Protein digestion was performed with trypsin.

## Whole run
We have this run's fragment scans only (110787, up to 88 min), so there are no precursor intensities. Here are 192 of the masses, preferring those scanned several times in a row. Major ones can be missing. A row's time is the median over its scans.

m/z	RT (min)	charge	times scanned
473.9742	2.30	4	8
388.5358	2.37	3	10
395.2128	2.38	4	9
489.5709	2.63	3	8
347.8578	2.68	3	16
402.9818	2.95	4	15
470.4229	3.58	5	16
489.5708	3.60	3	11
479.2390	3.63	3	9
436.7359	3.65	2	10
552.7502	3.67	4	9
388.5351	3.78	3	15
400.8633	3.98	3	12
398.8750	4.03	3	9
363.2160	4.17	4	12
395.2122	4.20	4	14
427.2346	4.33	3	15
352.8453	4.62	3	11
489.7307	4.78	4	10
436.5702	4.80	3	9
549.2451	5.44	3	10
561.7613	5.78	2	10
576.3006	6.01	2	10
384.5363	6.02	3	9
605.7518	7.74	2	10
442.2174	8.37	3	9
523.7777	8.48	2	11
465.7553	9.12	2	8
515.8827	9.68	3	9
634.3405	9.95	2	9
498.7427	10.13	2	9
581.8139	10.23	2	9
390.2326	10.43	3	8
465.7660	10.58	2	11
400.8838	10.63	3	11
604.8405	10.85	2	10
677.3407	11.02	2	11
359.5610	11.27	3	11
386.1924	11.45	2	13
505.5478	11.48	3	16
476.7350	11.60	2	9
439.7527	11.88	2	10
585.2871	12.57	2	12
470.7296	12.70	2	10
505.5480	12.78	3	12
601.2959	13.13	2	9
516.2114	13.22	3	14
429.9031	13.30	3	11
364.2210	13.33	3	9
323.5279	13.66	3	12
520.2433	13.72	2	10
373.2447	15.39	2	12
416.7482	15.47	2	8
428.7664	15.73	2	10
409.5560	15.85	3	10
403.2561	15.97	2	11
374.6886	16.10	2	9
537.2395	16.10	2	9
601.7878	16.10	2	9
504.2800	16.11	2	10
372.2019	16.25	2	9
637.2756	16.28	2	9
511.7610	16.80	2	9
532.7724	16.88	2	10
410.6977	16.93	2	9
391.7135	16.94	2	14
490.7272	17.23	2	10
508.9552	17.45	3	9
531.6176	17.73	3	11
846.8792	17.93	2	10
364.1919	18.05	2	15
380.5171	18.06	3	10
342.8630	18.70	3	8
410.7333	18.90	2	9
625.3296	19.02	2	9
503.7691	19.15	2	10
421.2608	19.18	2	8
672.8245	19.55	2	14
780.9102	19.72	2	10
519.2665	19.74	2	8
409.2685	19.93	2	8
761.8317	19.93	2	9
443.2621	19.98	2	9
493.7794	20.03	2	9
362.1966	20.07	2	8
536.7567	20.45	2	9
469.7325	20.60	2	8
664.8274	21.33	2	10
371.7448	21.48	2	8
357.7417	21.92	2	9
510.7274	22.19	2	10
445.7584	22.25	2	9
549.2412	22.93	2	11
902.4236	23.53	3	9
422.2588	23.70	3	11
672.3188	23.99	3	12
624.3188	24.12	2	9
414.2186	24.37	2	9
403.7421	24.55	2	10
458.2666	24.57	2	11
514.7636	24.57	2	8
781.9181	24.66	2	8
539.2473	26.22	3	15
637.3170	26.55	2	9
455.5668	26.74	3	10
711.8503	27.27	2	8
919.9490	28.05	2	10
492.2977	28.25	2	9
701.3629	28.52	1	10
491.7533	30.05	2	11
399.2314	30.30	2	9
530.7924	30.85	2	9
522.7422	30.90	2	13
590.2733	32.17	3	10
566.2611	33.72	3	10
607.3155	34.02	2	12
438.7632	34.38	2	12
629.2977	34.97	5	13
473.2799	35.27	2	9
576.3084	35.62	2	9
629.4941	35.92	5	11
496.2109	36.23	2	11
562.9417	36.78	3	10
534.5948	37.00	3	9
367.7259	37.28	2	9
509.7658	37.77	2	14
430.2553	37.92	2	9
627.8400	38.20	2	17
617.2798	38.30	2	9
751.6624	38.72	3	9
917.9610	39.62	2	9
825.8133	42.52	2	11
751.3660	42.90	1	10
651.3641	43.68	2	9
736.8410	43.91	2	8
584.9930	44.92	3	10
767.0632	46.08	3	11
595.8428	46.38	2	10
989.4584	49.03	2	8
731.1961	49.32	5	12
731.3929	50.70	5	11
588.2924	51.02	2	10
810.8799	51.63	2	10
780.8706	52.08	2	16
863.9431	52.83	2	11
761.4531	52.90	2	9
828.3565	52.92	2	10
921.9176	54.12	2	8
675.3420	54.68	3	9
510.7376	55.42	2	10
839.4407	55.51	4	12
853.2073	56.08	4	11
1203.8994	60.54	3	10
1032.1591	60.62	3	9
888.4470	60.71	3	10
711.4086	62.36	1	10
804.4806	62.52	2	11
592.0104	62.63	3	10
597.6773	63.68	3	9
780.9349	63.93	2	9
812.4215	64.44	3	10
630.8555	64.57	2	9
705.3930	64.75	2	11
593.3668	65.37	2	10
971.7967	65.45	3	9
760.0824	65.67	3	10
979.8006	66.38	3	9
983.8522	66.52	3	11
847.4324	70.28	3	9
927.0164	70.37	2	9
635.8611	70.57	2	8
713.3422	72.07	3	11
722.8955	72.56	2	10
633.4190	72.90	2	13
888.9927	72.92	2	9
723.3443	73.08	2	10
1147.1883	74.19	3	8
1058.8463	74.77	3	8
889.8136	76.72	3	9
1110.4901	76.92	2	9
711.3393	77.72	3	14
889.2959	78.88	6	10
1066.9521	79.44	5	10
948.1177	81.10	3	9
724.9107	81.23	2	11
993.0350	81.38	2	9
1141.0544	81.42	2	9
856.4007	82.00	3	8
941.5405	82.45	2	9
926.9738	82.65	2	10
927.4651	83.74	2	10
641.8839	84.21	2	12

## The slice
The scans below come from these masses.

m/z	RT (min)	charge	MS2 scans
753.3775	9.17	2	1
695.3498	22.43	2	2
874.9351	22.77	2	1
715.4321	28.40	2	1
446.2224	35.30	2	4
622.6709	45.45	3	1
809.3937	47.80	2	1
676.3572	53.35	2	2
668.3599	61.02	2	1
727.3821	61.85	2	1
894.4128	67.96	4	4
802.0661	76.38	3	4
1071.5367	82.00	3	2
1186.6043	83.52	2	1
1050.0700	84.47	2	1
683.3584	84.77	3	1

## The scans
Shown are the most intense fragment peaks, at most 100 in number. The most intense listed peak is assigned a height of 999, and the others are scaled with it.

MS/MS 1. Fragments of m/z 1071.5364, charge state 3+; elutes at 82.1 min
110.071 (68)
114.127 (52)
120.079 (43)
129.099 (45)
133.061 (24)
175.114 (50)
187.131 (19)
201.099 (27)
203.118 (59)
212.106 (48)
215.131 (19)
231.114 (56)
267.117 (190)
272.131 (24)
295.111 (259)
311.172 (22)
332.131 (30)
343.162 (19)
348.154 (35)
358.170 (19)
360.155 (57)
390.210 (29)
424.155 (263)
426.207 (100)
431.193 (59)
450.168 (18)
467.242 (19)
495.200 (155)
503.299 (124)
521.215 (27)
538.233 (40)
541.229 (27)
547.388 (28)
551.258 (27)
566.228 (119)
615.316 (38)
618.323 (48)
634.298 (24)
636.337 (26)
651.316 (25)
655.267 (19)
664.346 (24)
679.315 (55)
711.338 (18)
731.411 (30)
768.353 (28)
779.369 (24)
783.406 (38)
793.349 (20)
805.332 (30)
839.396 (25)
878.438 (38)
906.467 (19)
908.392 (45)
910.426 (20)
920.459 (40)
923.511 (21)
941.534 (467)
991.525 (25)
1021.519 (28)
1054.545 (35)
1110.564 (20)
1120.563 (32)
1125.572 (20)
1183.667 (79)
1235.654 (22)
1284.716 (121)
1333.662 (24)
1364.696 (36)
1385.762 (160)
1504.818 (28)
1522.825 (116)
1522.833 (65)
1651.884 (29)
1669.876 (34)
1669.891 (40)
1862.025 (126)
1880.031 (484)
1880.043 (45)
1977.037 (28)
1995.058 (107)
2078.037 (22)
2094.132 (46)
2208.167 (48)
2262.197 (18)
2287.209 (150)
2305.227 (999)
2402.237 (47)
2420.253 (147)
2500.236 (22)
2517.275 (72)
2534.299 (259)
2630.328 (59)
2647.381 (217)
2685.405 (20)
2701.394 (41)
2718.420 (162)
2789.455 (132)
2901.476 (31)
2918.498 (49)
Annotated peaks: 390.210 y3 +TNR, 503.299 y4 +I, 618.323 y5 +D, 731.411 y6 +L, 941.534 y8 +PL, 1183.667 y10 +IE, 1284.716 y11 +T, 1385.762 y12 +T, 1522.825 y13 +H, 1669.891 y14 +F, 1880.031 y16 +PL, 1995.058 y17 +D, 2094.132 y18 +V, 2208.167 y19 +N, 2305.227 y20 +P, 2420.253 y21 +D, 2534.299 y22 +N, 2647.381 y23 +L, 2718.420 y24 +A, 2789.455 y25 +A, 2918.498 y26 +E, 295.111 b2 +M(ox)F, 424.155 b3 +E, 566.228 b5 +AA, 679.315 b6 +L, 793.349 b7 +N, 908.392 b8 +D, 1504.818 y13-H2O, 1651.884 y14-H2O, 1862.025 y16-H2O, 1977.037 y17-H2O, 2287.209 y20-H2O, 2402.237 y21-H2O, 2517.275 y22-NH3, 2630.328 y23-NH3, 2701.394 y24-NH3, 2901.476 y26-NH3, 231.114 b2-CH4SO, 360.155 b3-CH4SO, 431.193 b4-CH4SO, 615.316 b6-CH4SO, 267.117 a2, 538.233 a5, 651.316 a6, 311.172 int. PNV, 343.162 int. LND, 348.154 int. FEA, 636.337 int. PNVDPL, 110.071 immonium H, 120.079 immonium F
Proposed peptides:
- M(ox)FEAALNDPNVDPLFHTTIEPLLDITNR, near certain, 99%

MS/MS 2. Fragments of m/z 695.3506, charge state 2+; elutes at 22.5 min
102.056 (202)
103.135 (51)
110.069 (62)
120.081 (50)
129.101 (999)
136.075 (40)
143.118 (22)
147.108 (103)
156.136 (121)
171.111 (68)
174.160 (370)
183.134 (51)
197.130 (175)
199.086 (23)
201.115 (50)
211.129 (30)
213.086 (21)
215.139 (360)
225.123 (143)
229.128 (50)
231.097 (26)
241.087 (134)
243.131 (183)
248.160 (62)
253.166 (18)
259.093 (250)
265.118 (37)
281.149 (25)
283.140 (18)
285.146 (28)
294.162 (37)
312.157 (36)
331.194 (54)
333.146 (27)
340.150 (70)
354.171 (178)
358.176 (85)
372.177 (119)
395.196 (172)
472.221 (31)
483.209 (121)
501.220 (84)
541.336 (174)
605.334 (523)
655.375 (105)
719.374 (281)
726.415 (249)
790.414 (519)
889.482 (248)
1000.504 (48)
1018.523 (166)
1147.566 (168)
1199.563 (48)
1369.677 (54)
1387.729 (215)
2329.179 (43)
Annotated peaks: 248.160 y2 +TK, 395.196 y3 +M(ox), 605.334 y5 +PI, 719.374 y6 +N, 790.414 y7 +A, 889.482 y8 +V, 1018.523 y9 +E, 1147.566 y10 +E, 243.131 b2 +EL, 372.177 b3 +E, 501.220 b4 +E, 129.101 y1-H2O, 541.336 y5-CH4SO, 655.375 y6-CH4SO, 726.415 y7-CH4SO, 225.123 b2-H2O, 483.209 b4-H2O, 102.056 a1, 215.139 a2, 231.097 int. EE-CO, 259.093 int. EE, 283.140 int. ANP, 472.221 int. NPIM(ox)
Proposed peptides:
- ELEEVANPIM(ox)TK, near certain, 99%

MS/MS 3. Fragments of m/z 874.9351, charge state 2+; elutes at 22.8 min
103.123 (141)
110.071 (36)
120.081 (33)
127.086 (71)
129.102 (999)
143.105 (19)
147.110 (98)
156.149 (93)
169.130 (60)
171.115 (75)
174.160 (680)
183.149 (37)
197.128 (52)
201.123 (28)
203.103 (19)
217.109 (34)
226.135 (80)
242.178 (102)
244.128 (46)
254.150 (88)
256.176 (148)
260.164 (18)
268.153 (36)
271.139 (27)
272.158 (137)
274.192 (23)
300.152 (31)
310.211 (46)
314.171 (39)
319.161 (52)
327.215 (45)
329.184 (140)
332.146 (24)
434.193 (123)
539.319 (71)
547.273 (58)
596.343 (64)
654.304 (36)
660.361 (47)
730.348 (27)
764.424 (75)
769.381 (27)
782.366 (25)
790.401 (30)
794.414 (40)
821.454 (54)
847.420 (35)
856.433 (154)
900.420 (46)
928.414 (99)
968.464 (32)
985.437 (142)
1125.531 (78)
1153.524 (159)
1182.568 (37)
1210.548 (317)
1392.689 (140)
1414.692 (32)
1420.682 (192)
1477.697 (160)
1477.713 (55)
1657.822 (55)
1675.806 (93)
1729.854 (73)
Annotated peaks: 272.158 y3 +PVG, 329.184 y4 +G, 539.319 y6 +PI, 596.343 y7 +G, 764.424 y9 +PA, 821.454 y10 +G, 928.414 b10, 985.437 b11 +G, 1153.524 b13 +PA, 1210.548 b14 +G, 654.304 b15(2+) +P, 1420.682 b16 +I, 1477.697 b17 +G, 254.150 y3-H2O, 730.348 b17-H2O(2+), 900.420 a10, 1125.531 a13, 1392.689 a16
Proposed peptides:
- SGDRGETGPAGPAGPIGPVG, very likely, 90%

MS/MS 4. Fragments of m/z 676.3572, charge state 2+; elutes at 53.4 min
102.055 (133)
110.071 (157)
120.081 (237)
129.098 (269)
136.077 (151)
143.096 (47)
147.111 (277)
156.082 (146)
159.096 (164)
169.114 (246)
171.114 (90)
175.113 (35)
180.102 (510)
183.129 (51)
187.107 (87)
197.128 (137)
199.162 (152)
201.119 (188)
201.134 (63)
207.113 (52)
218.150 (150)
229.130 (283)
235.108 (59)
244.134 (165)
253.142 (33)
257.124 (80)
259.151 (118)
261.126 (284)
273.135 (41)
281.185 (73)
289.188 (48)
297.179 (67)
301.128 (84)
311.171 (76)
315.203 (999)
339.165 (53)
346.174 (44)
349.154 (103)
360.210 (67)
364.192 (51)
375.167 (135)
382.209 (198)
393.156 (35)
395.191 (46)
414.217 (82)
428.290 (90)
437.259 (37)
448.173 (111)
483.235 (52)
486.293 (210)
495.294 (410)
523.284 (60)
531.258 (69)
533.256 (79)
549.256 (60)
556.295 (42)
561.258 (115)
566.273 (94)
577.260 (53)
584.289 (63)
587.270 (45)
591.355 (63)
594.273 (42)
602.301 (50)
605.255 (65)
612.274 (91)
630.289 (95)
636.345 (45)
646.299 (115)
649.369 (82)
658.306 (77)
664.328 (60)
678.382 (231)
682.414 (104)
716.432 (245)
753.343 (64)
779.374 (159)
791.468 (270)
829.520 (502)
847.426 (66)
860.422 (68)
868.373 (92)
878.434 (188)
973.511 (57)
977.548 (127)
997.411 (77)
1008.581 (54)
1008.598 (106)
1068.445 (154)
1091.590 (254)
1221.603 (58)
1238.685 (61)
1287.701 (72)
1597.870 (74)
Annotated peaks: 147.111 y1 +K, 218.150 y2 +A, 315.203 y3 +P, 428.290 y4 +I, 591.355 y5 +Y, 678.382 y6 +S, 791.468 y7 +L, 977.548 y8 +W, 1091.590 y9 +N, 261.126 b2 +IM(ox), 375.167 b3 +N, 561.258 b4 +W, 1221.603 y10-NH3, 197.128 b2-CH4SO, 311.171 b3-CH4SO, 973.511 b8-CH4SO, 533.256 a4, 414.217 int. NWL, 136.077 immonium Y
Proposed peptides:
- IM(ox)NWLSYIPAK, near certain, 99%

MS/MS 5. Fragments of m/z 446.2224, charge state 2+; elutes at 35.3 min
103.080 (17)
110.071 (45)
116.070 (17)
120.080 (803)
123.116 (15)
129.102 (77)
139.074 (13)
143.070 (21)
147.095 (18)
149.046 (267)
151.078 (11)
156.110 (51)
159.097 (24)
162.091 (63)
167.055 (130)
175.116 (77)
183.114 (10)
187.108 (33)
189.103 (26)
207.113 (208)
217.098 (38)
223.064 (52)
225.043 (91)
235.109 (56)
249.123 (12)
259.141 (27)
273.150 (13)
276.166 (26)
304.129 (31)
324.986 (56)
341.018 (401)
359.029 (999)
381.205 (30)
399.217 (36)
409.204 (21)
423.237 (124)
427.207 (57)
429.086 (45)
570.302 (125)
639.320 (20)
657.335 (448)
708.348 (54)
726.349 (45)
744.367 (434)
Annotated peaks: 175.116 y1 +R, 276.166 y2 +T, 423.237 y3 +F, 570.302 y4 +F, 657.335 y5 +S, 744.367 y6 +S, 235.109 b2 +FS, 259.141 y2-NH3, 639.320 y5-H2O, 726.349 y6-H2O, 217.098 b2-H2O, 304.129 b3-H2O, 207.113 a2, 249.123 int. FT, 120.080 immonium F
Proposed peptides:
- FSSFFTR, near certain, 99%

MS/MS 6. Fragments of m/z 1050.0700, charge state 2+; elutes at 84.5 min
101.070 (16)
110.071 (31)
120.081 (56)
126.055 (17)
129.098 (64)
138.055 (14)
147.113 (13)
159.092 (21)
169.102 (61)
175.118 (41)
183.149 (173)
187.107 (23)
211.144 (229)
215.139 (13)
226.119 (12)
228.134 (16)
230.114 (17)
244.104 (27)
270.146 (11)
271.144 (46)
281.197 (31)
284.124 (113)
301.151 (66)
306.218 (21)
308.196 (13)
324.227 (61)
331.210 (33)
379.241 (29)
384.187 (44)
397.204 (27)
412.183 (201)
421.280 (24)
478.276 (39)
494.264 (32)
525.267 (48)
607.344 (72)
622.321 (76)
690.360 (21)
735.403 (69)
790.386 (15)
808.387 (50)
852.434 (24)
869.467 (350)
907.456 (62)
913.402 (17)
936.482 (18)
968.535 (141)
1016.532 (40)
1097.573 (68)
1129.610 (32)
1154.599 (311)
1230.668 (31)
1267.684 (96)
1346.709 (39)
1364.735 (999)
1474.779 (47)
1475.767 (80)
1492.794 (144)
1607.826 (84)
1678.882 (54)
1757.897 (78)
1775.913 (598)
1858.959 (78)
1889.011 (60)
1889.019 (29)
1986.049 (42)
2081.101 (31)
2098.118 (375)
Annotated peaks: 175.118 y1 +R, 331.210 y3 +GV, 478.276 y4 +F, 869.467 y7 +PFF, 968.535 y8 +V, 1097.573 y9 +E, 1154.599 y10 +G, 1267.684 y11 +I, 1364.735 y12 +P, 1492.794 y13 +Q, 1607.826 y14 +D, 1775.913 y16 +PA, 1889.011 y17 +L, 1986.049 y18 +P, 211.144 b2 +LP, 324.227 b3 +L, 421.280 b4 +P, 607.344 b6 +AD, 735.403 b7 +Q, 1230.668 b12, 1474.779 b14 +PF, 852.434 y7-NH3, 1475.767 y13-NH3, 1757.897 y16-H2O, 936.482 y17-NH3(2+), 306.218 b3-H2O, 183.149 a2, 226.119 int. QP, 284.124 int. PAD, 308.196 int. PLP, 412.183 int. PADQ, 494.264 int. PLPAD, 622.321 int. PLPADQ, 101.070 immonium Q, 120.081 immonium F
Proposed peptides:
- LPLPADQPIGEVPFFFGVR, near certain, 99%

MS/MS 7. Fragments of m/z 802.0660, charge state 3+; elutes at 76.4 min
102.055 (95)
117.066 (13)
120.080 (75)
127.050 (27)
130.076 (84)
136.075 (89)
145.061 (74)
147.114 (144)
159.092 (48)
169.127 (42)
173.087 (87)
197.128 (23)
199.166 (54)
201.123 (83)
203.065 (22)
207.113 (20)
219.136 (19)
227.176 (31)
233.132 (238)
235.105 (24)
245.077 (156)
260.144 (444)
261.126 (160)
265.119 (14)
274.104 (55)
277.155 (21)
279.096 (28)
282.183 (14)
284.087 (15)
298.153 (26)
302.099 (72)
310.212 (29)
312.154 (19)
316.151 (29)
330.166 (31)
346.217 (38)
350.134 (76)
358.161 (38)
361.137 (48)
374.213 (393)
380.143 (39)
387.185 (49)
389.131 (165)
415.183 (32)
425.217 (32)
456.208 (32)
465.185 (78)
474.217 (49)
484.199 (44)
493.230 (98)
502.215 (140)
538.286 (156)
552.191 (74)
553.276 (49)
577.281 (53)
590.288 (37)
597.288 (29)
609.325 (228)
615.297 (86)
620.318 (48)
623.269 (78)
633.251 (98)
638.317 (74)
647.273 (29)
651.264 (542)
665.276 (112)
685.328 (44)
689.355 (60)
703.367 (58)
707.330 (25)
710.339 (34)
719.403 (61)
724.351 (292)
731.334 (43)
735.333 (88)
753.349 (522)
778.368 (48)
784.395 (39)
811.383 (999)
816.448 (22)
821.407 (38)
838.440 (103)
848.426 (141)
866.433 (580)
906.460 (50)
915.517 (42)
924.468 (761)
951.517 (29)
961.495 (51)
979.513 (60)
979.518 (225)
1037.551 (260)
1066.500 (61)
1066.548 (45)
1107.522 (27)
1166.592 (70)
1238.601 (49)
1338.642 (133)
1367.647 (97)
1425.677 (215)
Annotated peaks: 147.114 y1 +K, 538.286 y4 +YDL, 609.325 y5 +A, 724.351 y6 +D, 811.383 y7 +S, 924.468 y8 +L, 1037.551 y9 +L, 1166.592 y10 +E, 1338.642 y12 +GD, 1425.677 y13 +S, 261.126 b2 +M(ox)I, 374.213 b3 +I, 638.317 b5 +YT, 753.349 b6 +D, 866.433 b7 +I, 979.518 b8 +I, 1066.548 b9 +S, 1238.601 b11 +GD, 1367.647 b12 +E, 707.330 y6-NH3, 906.460 y8-H2O, 197.128 b2-CH4SO, 310.212 b3-CH4SO, 620.318 b5-H2O, 689.355 b6-CH4SO, 735.333 b6-H2O, 848.426 b7-H2O, 915.517 b8-CH4SO, 233.132 a2, 346.217 a3, 838.440 a7, 951.517 a8, 117.066 int. SG-CO, 127.050 int. SG-H2O, 145.061 int. SG, 201.123 int. IS, 203.065 int. SD, 227.176 int. II, 245.077 int. DE, 265.119 int. YT, 274.104 int. SDA, 277.155 int. IY, 279.096 int. YD, 284.087 int. GDE-H2O, 302.099 int. GDE, 312.154 int. TDI-H2O, 316.151 int. LSD, 330.166 int. TDI, 350.134 int. DAY, 358.161 int. DEL, 380.143 int. YTD, 387.185 int. LSDA, 389.131 int. SGDE, 415.183 int. GDEL, 493.230 int. IYTD, 102.055 immonium E, 136.075 immonium Y
Proposed peptides:
- M(ox)IIYTDIISGDELLSDAYDLK, near certain, 99%

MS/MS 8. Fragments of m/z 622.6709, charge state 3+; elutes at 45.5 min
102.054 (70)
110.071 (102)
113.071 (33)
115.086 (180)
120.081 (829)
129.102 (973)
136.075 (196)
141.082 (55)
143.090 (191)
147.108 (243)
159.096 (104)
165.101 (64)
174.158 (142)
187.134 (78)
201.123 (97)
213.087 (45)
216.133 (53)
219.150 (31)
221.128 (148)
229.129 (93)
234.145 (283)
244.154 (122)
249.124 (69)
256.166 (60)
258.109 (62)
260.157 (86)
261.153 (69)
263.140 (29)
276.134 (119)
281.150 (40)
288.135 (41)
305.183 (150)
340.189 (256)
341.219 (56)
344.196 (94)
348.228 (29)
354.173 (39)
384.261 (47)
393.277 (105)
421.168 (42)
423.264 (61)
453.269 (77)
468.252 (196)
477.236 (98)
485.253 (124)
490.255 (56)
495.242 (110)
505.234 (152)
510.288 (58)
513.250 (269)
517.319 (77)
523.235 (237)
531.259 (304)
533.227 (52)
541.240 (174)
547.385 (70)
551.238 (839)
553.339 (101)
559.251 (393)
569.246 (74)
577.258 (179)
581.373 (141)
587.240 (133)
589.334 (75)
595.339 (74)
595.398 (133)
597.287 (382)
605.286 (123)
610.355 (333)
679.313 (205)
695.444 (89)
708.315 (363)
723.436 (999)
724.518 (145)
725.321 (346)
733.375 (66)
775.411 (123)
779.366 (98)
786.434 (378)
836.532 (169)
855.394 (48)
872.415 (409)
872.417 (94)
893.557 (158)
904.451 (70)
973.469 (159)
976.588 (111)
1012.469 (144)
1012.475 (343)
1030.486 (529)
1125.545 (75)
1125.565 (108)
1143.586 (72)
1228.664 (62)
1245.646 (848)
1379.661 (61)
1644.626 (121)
Annotated peaks: 234.145 y2 +SK, 305.183 y3 +A, 468.252 y4 +Y, 597.287 y5 +E, 872.415 y7 +FQ, 973.469 y8 +T, 1030.486 y9 +G, 1143.586 y10 +L, 256.166 b3 +AAL, 384.261 b4 +K, 610.355 b6 +PE, 723.436 b7 +L, 836.532 b8 +L, 893.557 b9 +G, 129.102 y1-H2O, 216.133 y2-H2O, 708.315 y6-NH3, 354.173 y6-H2O(2+), 855.394 y7-NH3, 1012.475 y9-H2O, 1125.565 y10-H2O, 733.375 y13-NH3(2+), 976.588 b10-H2O, 115.086 a2, 695.444 a7, 340.189 int. PEL, 453.269 int. PELL, 102.054 immonium E, 120.081 immonium F, 136.075 immonium Y
Proposed peptides:
- AALKPELLGTFQEYASK, near certain, 99%

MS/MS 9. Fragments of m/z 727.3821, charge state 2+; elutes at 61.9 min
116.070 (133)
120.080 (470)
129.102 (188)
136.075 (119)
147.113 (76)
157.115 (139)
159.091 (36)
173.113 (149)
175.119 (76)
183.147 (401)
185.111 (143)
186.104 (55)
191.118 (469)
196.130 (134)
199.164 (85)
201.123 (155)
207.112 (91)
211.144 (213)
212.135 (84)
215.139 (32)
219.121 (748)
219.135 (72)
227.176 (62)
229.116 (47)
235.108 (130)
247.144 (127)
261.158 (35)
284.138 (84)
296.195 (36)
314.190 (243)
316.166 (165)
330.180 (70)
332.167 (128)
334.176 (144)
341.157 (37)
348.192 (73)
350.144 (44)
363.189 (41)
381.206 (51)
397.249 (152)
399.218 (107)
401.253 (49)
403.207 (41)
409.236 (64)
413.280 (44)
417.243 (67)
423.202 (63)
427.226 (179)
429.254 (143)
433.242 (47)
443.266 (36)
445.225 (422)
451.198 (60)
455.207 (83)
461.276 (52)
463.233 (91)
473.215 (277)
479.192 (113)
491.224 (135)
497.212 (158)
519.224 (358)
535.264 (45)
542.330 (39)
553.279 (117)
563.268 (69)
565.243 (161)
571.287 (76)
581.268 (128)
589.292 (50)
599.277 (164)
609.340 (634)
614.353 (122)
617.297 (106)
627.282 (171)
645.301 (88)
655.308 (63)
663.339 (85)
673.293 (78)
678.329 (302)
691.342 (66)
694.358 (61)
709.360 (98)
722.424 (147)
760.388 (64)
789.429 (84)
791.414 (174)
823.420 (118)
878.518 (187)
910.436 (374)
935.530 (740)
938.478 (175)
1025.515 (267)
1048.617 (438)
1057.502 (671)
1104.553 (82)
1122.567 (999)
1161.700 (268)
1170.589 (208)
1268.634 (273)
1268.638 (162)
Annotated peaks: 147.113 y1 +K, 363.189 y3 +ES, 565.243 y5 +SD, 678.329 y6 +L, 791.414 y7 +I, 938.478 y8 +F, 1025.515 y9 +S, 1122.567 y10 +P, 429.254 b4, 663.339 b6 +SF, 129.102 y1-H2O, 1104.553 y10-H2O, 553.279 y10-NH3(2+), 314.190 b3-H2O, 191.118 a2, 401.253 a4, 330.180 int. SFI-H2O, 348.192 int. SFI, 461.276 int. SFIL, 120.080 immonium F
Proposed peptides:
- AFLPSFILSDESK, near certain, 99%

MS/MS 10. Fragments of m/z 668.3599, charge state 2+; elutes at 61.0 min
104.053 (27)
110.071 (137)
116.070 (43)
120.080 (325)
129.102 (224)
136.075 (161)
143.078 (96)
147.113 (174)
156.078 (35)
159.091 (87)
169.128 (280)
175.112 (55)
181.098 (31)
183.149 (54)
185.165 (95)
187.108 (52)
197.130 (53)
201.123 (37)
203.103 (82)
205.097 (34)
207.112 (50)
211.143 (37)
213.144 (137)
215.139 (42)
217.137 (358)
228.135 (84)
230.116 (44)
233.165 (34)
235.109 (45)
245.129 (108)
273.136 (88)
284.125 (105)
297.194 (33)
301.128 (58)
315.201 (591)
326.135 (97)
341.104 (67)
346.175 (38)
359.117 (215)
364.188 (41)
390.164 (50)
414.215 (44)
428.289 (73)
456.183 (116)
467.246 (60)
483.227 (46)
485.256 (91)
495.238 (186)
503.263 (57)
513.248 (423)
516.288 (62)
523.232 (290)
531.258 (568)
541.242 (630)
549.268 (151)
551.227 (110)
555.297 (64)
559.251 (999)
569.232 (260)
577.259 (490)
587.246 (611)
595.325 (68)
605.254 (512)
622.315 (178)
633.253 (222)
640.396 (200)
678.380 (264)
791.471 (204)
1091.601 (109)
Compared with scan 4, this peptide measures about 15.99 Da lighter. Recurring here: scan 4's y1, y3, y4, y6, y7 and y9. Moved by the same mass: scan 4's b2 to 245.129.
Annotated peaks: 147.113 y1 +K, 315.201 y3 +PA, 428.289 y4 +I, 678.380 y6 +SY, 791.471 y7 +L, 1091.601 y9 +NW, 245.129 b2 +IM, 129.102 y1-H2O, 201.123 y2-NH3, 297.194 y3-H2O, 217.137 a2, 104.053 immonium M, 136.075 immonium Y, 159.091 immonium W
Proposed peptides:
- IMNWLSYIPAK, near certain, 98%

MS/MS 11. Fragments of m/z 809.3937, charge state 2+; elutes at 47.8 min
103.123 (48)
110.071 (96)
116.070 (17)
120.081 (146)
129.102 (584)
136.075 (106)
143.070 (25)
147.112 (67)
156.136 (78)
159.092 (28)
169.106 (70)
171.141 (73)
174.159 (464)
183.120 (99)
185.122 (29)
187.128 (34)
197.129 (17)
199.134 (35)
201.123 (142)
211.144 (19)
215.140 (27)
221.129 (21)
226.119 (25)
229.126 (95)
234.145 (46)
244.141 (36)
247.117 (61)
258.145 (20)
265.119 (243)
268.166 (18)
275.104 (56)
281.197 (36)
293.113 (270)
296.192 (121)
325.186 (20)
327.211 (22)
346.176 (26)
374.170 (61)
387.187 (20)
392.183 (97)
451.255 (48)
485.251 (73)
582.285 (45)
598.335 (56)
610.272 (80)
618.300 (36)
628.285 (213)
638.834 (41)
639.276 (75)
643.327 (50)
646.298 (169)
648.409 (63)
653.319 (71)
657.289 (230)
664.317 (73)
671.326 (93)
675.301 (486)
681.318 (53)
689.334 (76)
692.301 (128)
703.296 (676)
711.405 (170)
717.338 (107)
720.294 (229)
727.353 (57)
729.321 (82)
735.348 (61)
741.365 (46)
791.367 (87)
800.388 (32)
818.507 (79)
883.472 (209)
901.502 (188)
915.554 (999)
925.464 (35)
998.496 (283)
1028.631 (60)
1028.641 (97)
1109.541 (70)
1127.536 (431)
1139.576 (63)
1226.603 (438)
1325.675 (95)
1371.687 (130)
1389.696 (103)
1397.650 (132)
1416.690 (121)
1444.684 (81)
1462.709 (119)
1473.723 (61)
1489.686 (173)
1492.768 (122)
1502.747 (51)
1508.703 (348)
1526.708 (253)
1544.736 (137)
Annotated peaks: 485.251 y3 +YFR, 598.335 y4 +I, 883.472 y7 +GDI, 998.496 y8 +D, 1127.536 y9 +E, 1226.603 y10 +V, 1325.675 y11 +V, 293.113 b2 +EY, 392.183 b3 +V, 275.104 b2-H2O, 374.170 b3-H2O, 265.119 a2, 800.388 precursor-H2O(2+), 120.081 immonium F, 136.075 immonium Y
Proposed peptides:
- EYVVEDGDIIYFR, near certain, 99%

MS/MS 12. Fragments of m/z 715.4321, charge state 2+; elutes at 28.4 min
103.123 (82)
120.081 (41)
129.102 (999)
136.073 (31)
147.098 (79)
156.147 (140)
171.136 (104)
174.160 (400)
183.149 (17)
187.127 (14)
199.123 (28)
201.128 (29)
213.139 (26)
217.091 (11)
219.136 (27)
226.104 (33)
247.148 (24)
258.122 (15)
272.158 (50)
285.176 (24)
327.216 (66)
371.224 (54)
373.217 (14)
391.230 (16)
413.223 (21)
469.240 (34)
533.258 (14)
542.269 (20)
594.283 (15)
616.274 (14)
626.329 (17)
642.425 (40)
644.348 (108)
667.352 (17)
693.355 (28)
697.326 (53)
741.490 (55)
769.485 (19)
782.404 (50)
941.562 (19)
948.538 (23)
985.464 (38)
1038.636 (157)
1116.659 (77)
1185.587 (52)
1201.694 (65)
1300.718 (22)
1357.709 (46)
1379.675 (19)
Annotated peaks: 373.217 y3 +PTR, 769.485 y7, 941.562 y9 +TA, 1038.636 y10 +P, 1201.694 y11 +Y, 391.230 b3 +KVY, 371.224 b7-H2O(2+), 136.073 immonium Y
Proposed peptides:
- KVYPTAVILAPTR at M+1, likely, 70%

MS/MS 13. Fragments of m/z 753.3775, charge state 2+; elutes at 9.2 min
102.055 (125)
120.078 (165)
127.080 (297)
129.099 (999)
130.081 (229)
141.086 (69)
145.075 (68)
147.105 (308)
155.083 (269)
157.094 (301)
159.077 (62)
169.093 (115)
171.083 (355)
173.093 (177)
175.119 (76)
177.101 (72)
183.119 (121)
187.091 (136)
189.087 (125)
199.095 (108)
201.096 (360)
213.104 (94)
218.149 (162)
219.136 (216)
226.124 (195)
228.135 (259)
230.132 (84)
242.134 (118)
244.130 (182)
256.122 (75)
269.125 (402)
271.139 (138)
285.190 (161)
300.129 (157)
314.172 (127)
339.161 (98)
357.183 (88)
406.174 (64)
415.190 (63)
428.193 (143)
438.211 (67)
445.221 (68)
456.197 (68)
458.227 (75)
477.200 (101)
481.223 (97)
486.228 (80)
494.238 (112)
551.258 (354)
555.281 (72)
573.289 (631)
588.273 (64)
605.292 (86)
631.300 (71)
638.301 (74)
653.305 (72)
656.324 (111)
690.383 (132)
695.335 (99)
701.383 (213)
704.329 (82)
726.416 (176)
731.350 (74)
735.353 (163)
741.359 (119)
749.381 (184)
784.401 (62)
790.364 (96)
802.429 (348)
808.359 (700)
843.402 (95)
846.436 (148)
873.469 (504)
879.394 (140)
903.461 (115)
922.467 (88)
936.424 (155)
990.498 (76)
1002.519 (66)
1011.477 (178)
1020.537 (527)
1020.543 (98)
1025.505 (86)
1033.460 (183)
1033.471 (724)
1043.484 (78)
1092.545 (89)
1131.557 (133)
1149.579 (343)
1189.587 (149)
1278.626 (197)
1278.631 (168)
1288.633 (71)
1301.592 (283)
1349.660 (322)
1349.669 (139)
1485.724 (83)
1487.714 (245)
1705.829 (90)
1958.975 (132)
Annotated peaks: 218.149 y2 +AK, 573.289 y5 +PEE, 701.383 y6 +K, 802.429 y7 +T, 873.469 y8 +A, 1020.537 y9 +F, 1149.579 y10 +E, 1278.626 y11 +E, 1349.660 y12 +A, 157.094 b2 +GV, 228.135 b3 +A, 357.183 b4 +E, 486.228 b5 +E, 704.329 b7 +FA, 458.227 y4-H2O, 555.281 y5-H2O, 1002.519 y9-H2O, 1131.557 y10-H2O, 631.300 y11-NH3(2+), 339.161 b4-H2O, 477.200 int. AEEF, 102.055 immonium E
Proposed peptides:
- GVAEEFATKPEEAK, near certain, 99%

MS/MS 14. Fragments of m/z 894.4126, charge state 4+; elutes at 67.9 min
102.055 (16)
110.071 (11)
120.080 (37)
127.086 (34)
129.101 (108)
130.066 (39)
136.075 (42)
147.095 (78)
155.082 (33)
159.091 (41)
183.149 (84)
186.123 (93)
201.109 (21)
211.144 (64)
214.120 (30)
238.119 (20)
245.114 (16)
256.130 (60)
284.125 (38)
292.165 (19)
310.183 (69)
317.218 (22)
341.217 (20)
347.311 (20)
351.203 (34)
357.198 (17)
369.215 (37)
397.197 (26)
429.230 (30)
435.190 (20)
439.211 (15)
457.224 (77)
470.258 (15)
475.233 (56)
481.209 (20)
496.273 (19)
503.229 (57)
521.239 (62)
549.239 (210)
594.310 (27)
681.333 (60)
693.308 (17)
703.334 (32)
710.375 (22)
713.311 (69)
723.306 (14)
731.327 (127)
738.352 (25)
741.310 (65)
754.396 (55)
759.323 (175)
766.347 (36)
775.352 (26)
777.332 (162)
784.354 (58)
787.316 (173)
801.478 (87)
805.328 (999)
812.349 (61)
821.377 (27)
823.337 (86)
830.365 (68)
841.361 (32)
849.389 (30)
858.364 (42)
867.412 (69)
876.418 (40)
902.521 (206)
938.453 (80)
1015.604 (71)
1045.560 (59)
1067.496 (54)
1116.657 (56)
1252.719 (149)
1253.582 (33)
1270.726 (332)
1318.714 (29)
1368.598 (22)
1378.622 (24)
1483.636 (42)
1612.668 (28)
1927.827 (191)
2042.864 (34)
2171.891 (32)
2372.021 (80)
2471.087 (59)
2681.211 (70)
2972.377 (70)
Annotated peaks: none
Proposed peptides: not identified

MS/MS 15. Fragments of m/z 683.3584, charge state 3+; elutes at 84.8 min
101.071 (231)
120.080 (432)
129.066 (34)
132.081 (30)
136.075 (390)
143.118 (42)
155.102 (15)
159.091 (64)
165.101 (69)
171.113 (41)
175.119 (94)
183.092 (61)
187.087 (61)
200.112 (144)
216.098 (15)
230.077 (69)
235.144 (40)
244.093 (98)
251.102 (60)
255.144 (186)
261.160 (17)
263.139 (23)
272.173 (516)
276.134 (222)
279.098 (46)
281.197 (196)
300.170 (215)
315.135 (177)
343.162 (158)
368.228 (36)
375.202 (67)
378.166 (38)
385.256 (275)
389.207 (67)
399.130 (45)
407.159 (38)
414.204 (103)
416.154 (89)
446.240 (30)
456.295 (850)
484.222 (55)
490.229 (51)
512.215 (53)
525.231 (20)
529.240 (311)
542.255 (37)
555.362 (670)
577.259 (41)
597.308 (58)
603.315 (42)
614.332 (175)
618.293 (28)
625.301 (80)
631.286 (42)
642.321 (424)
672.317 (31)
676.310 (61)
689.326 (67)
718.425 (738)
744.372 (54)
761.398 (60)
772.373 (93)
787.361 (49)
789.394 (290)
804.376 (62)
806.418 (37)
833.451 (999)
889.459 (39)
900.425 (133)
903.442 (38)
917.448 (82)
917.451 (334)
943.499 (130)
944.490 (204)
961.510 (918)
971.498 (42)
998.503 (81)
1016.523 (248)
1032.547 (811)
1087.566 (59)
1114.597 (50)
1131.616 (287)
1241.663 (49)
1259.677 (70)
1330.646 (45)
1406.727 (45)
Annotated peaks: 175.119 y1 +R, 272.173 y2 +P, 385.256 y3 +L, 456.295 y4 +A, 555.362 y5 +V, 718.425 y6 +Y, 833.451 y7 +D, 961.510 y8 +Q, 1032.547 y9 +A, 1131.616 y10 +V, 1259.677 y11 +Q, 300.170 b2 +LW, 529.240 b4 +ND, 642.321 b5 +I, 789.394 b6 +F, 917.451 b7 +Q, 1016.523 b8 +V, 1087.566 b9 +A, 1330.646 b11 +QD, 255.144 y2-NH3, 368.228 y3-NH3, 943.499 y8-H2O, 944.490 y8-NH3, 1114.597 y10-NH3, 1241.663 y11-H2O, 512.215 b4-NH3, 625.301 b5-NH3, 772.373 b6-NH3, 900.425 b7-NH3, 998.503 b8-H2O, 614.332 a5, 761.398 a6, 889.459 a7, 143.118 int. VA-CO, 171.113 int. VA, 216.098 int. QD-CO, 230.077 int. ND, 235.144 int. YV-CO, 244.093 int. QD, 251.102 int. DY-CO, 261.160 int. IF, 263.139 int. YV, 276.134 int. FQ, 279.098 int. DY, 343.162 int. NDI, 375.202 int. FQV, 378.166 int. DYV, 407.159 int. QDY, 416.154 int. WND, 446.240 int. FQVA, 490.229 int. NDIF, 101.071 immonium Q, 120.080 immonium F, 136.075 immonium Y, 159.091 immonium W
Proposed peptides:
- LWNDIFQVAQDYVALPR, near certain, 99%

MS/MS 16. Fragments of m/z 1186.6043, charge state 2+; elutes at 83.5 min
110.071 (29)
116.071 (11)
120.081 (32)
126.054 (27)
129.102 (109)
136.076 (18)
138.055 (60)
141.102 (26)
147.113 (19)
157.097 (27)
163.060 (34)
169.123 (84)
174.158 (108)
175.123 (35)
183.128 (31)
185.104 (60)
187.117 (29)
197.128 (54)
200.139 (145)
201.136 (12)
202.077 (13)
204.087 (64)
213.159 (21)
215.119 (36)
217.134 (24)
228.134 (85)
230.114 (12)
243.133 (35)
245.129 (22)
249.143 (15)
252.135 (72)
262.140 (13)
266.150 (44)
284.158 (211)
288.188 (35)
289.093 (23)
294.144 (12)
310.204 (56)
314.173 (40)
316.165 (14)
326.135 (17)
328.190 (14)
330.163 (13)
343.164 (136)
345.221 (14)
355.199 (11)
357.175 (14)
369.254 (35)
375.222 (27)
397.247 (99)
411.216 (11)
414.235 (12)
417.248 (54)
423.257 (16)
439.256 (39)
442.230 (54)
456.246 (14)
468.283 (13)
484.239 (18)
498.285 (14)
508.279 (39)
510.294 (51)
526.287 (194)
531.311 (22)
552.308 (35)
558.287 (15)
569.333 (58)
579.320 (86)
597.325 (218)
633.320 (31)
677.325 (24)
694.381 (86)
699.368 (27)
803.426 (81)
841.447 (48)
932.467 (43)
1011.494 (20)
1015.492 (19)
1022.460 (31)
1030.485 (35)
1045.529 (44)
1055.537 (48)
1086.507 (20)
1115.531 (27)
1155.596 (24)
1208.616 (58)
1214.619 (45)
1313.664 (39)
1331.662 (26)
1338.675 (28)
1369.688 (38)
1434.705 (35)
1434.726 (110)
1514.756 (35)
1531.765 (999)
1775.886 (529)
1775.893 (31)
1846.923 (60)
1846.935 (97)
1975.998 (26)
Annotated peaks: 417.248 y3 +ELR, 633.320 y5 +TD, 803.426 y7 +GL, 932.467 y8 +E, 1208.616 y10 +YL, 1434.705 y12 +PE, 1531.765 y13 +P, 1775.886 y15 +PF, 1846.923 y16 +A, 284.158 b3 +SPV, 397.247 b4 +L, 526.287 b5 +E, 597.325 b6 +A, 694.381 b7 +P, 841.447 b8 +F, 266.150 b3-H2O, 508.279 b5-H2O, 157.097 a2, 569.333 a6, 197.128 int. PV, 213.159 int. VL, 217.134 int. PF-CO, 243.133 int. LE, 245.129 int. PF, 314.173 int. LEA, 316.165 int. APF, 330.163 int. LTD, 439.256 int. PVLE, 510.294 int. PVLEA, 120.081 immonium F, 136.076 immonium Y
Proposed peptides:
- SPVLEAPFPPEYLEGLTDELR, near certain, 99%

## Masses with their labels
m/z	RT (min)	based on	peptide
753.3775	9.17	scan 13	GVAEEFATKPEEAK
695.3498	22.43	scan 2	ELEEVANPIM(ox)TK
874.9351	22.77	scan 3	SGDRGETGPAGPAGPIGPVG
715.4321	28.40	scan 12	KVYPTAVILAPTR at M+1 (uncertain)
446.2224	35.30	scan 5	FSSFFTR
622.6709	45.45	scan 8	AALKPELLGTFQEYASK
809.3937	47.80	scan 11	EYVVEDGDIIYFR
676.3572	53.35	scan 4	IM(ox)NWLSYIPAK
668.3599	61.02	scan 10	IMNWLSYIPAK
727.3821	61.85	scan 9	AFLPSFILSDESK
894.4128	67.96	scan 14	unlabelled
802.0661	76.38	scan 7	M(ox)IIYTDIISGDELLSDAYDLK
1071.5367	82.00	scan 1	M(ox)FEAALNDPNVDPLFHTTIEPLLDITNR
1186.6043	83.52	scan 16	SPVLEAPFPPEYLEGLTDELR
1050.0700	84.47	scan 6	LPLPADQPIGEVPFFFGVR
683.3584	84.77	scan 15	LWNDIFQVAQDYVALPR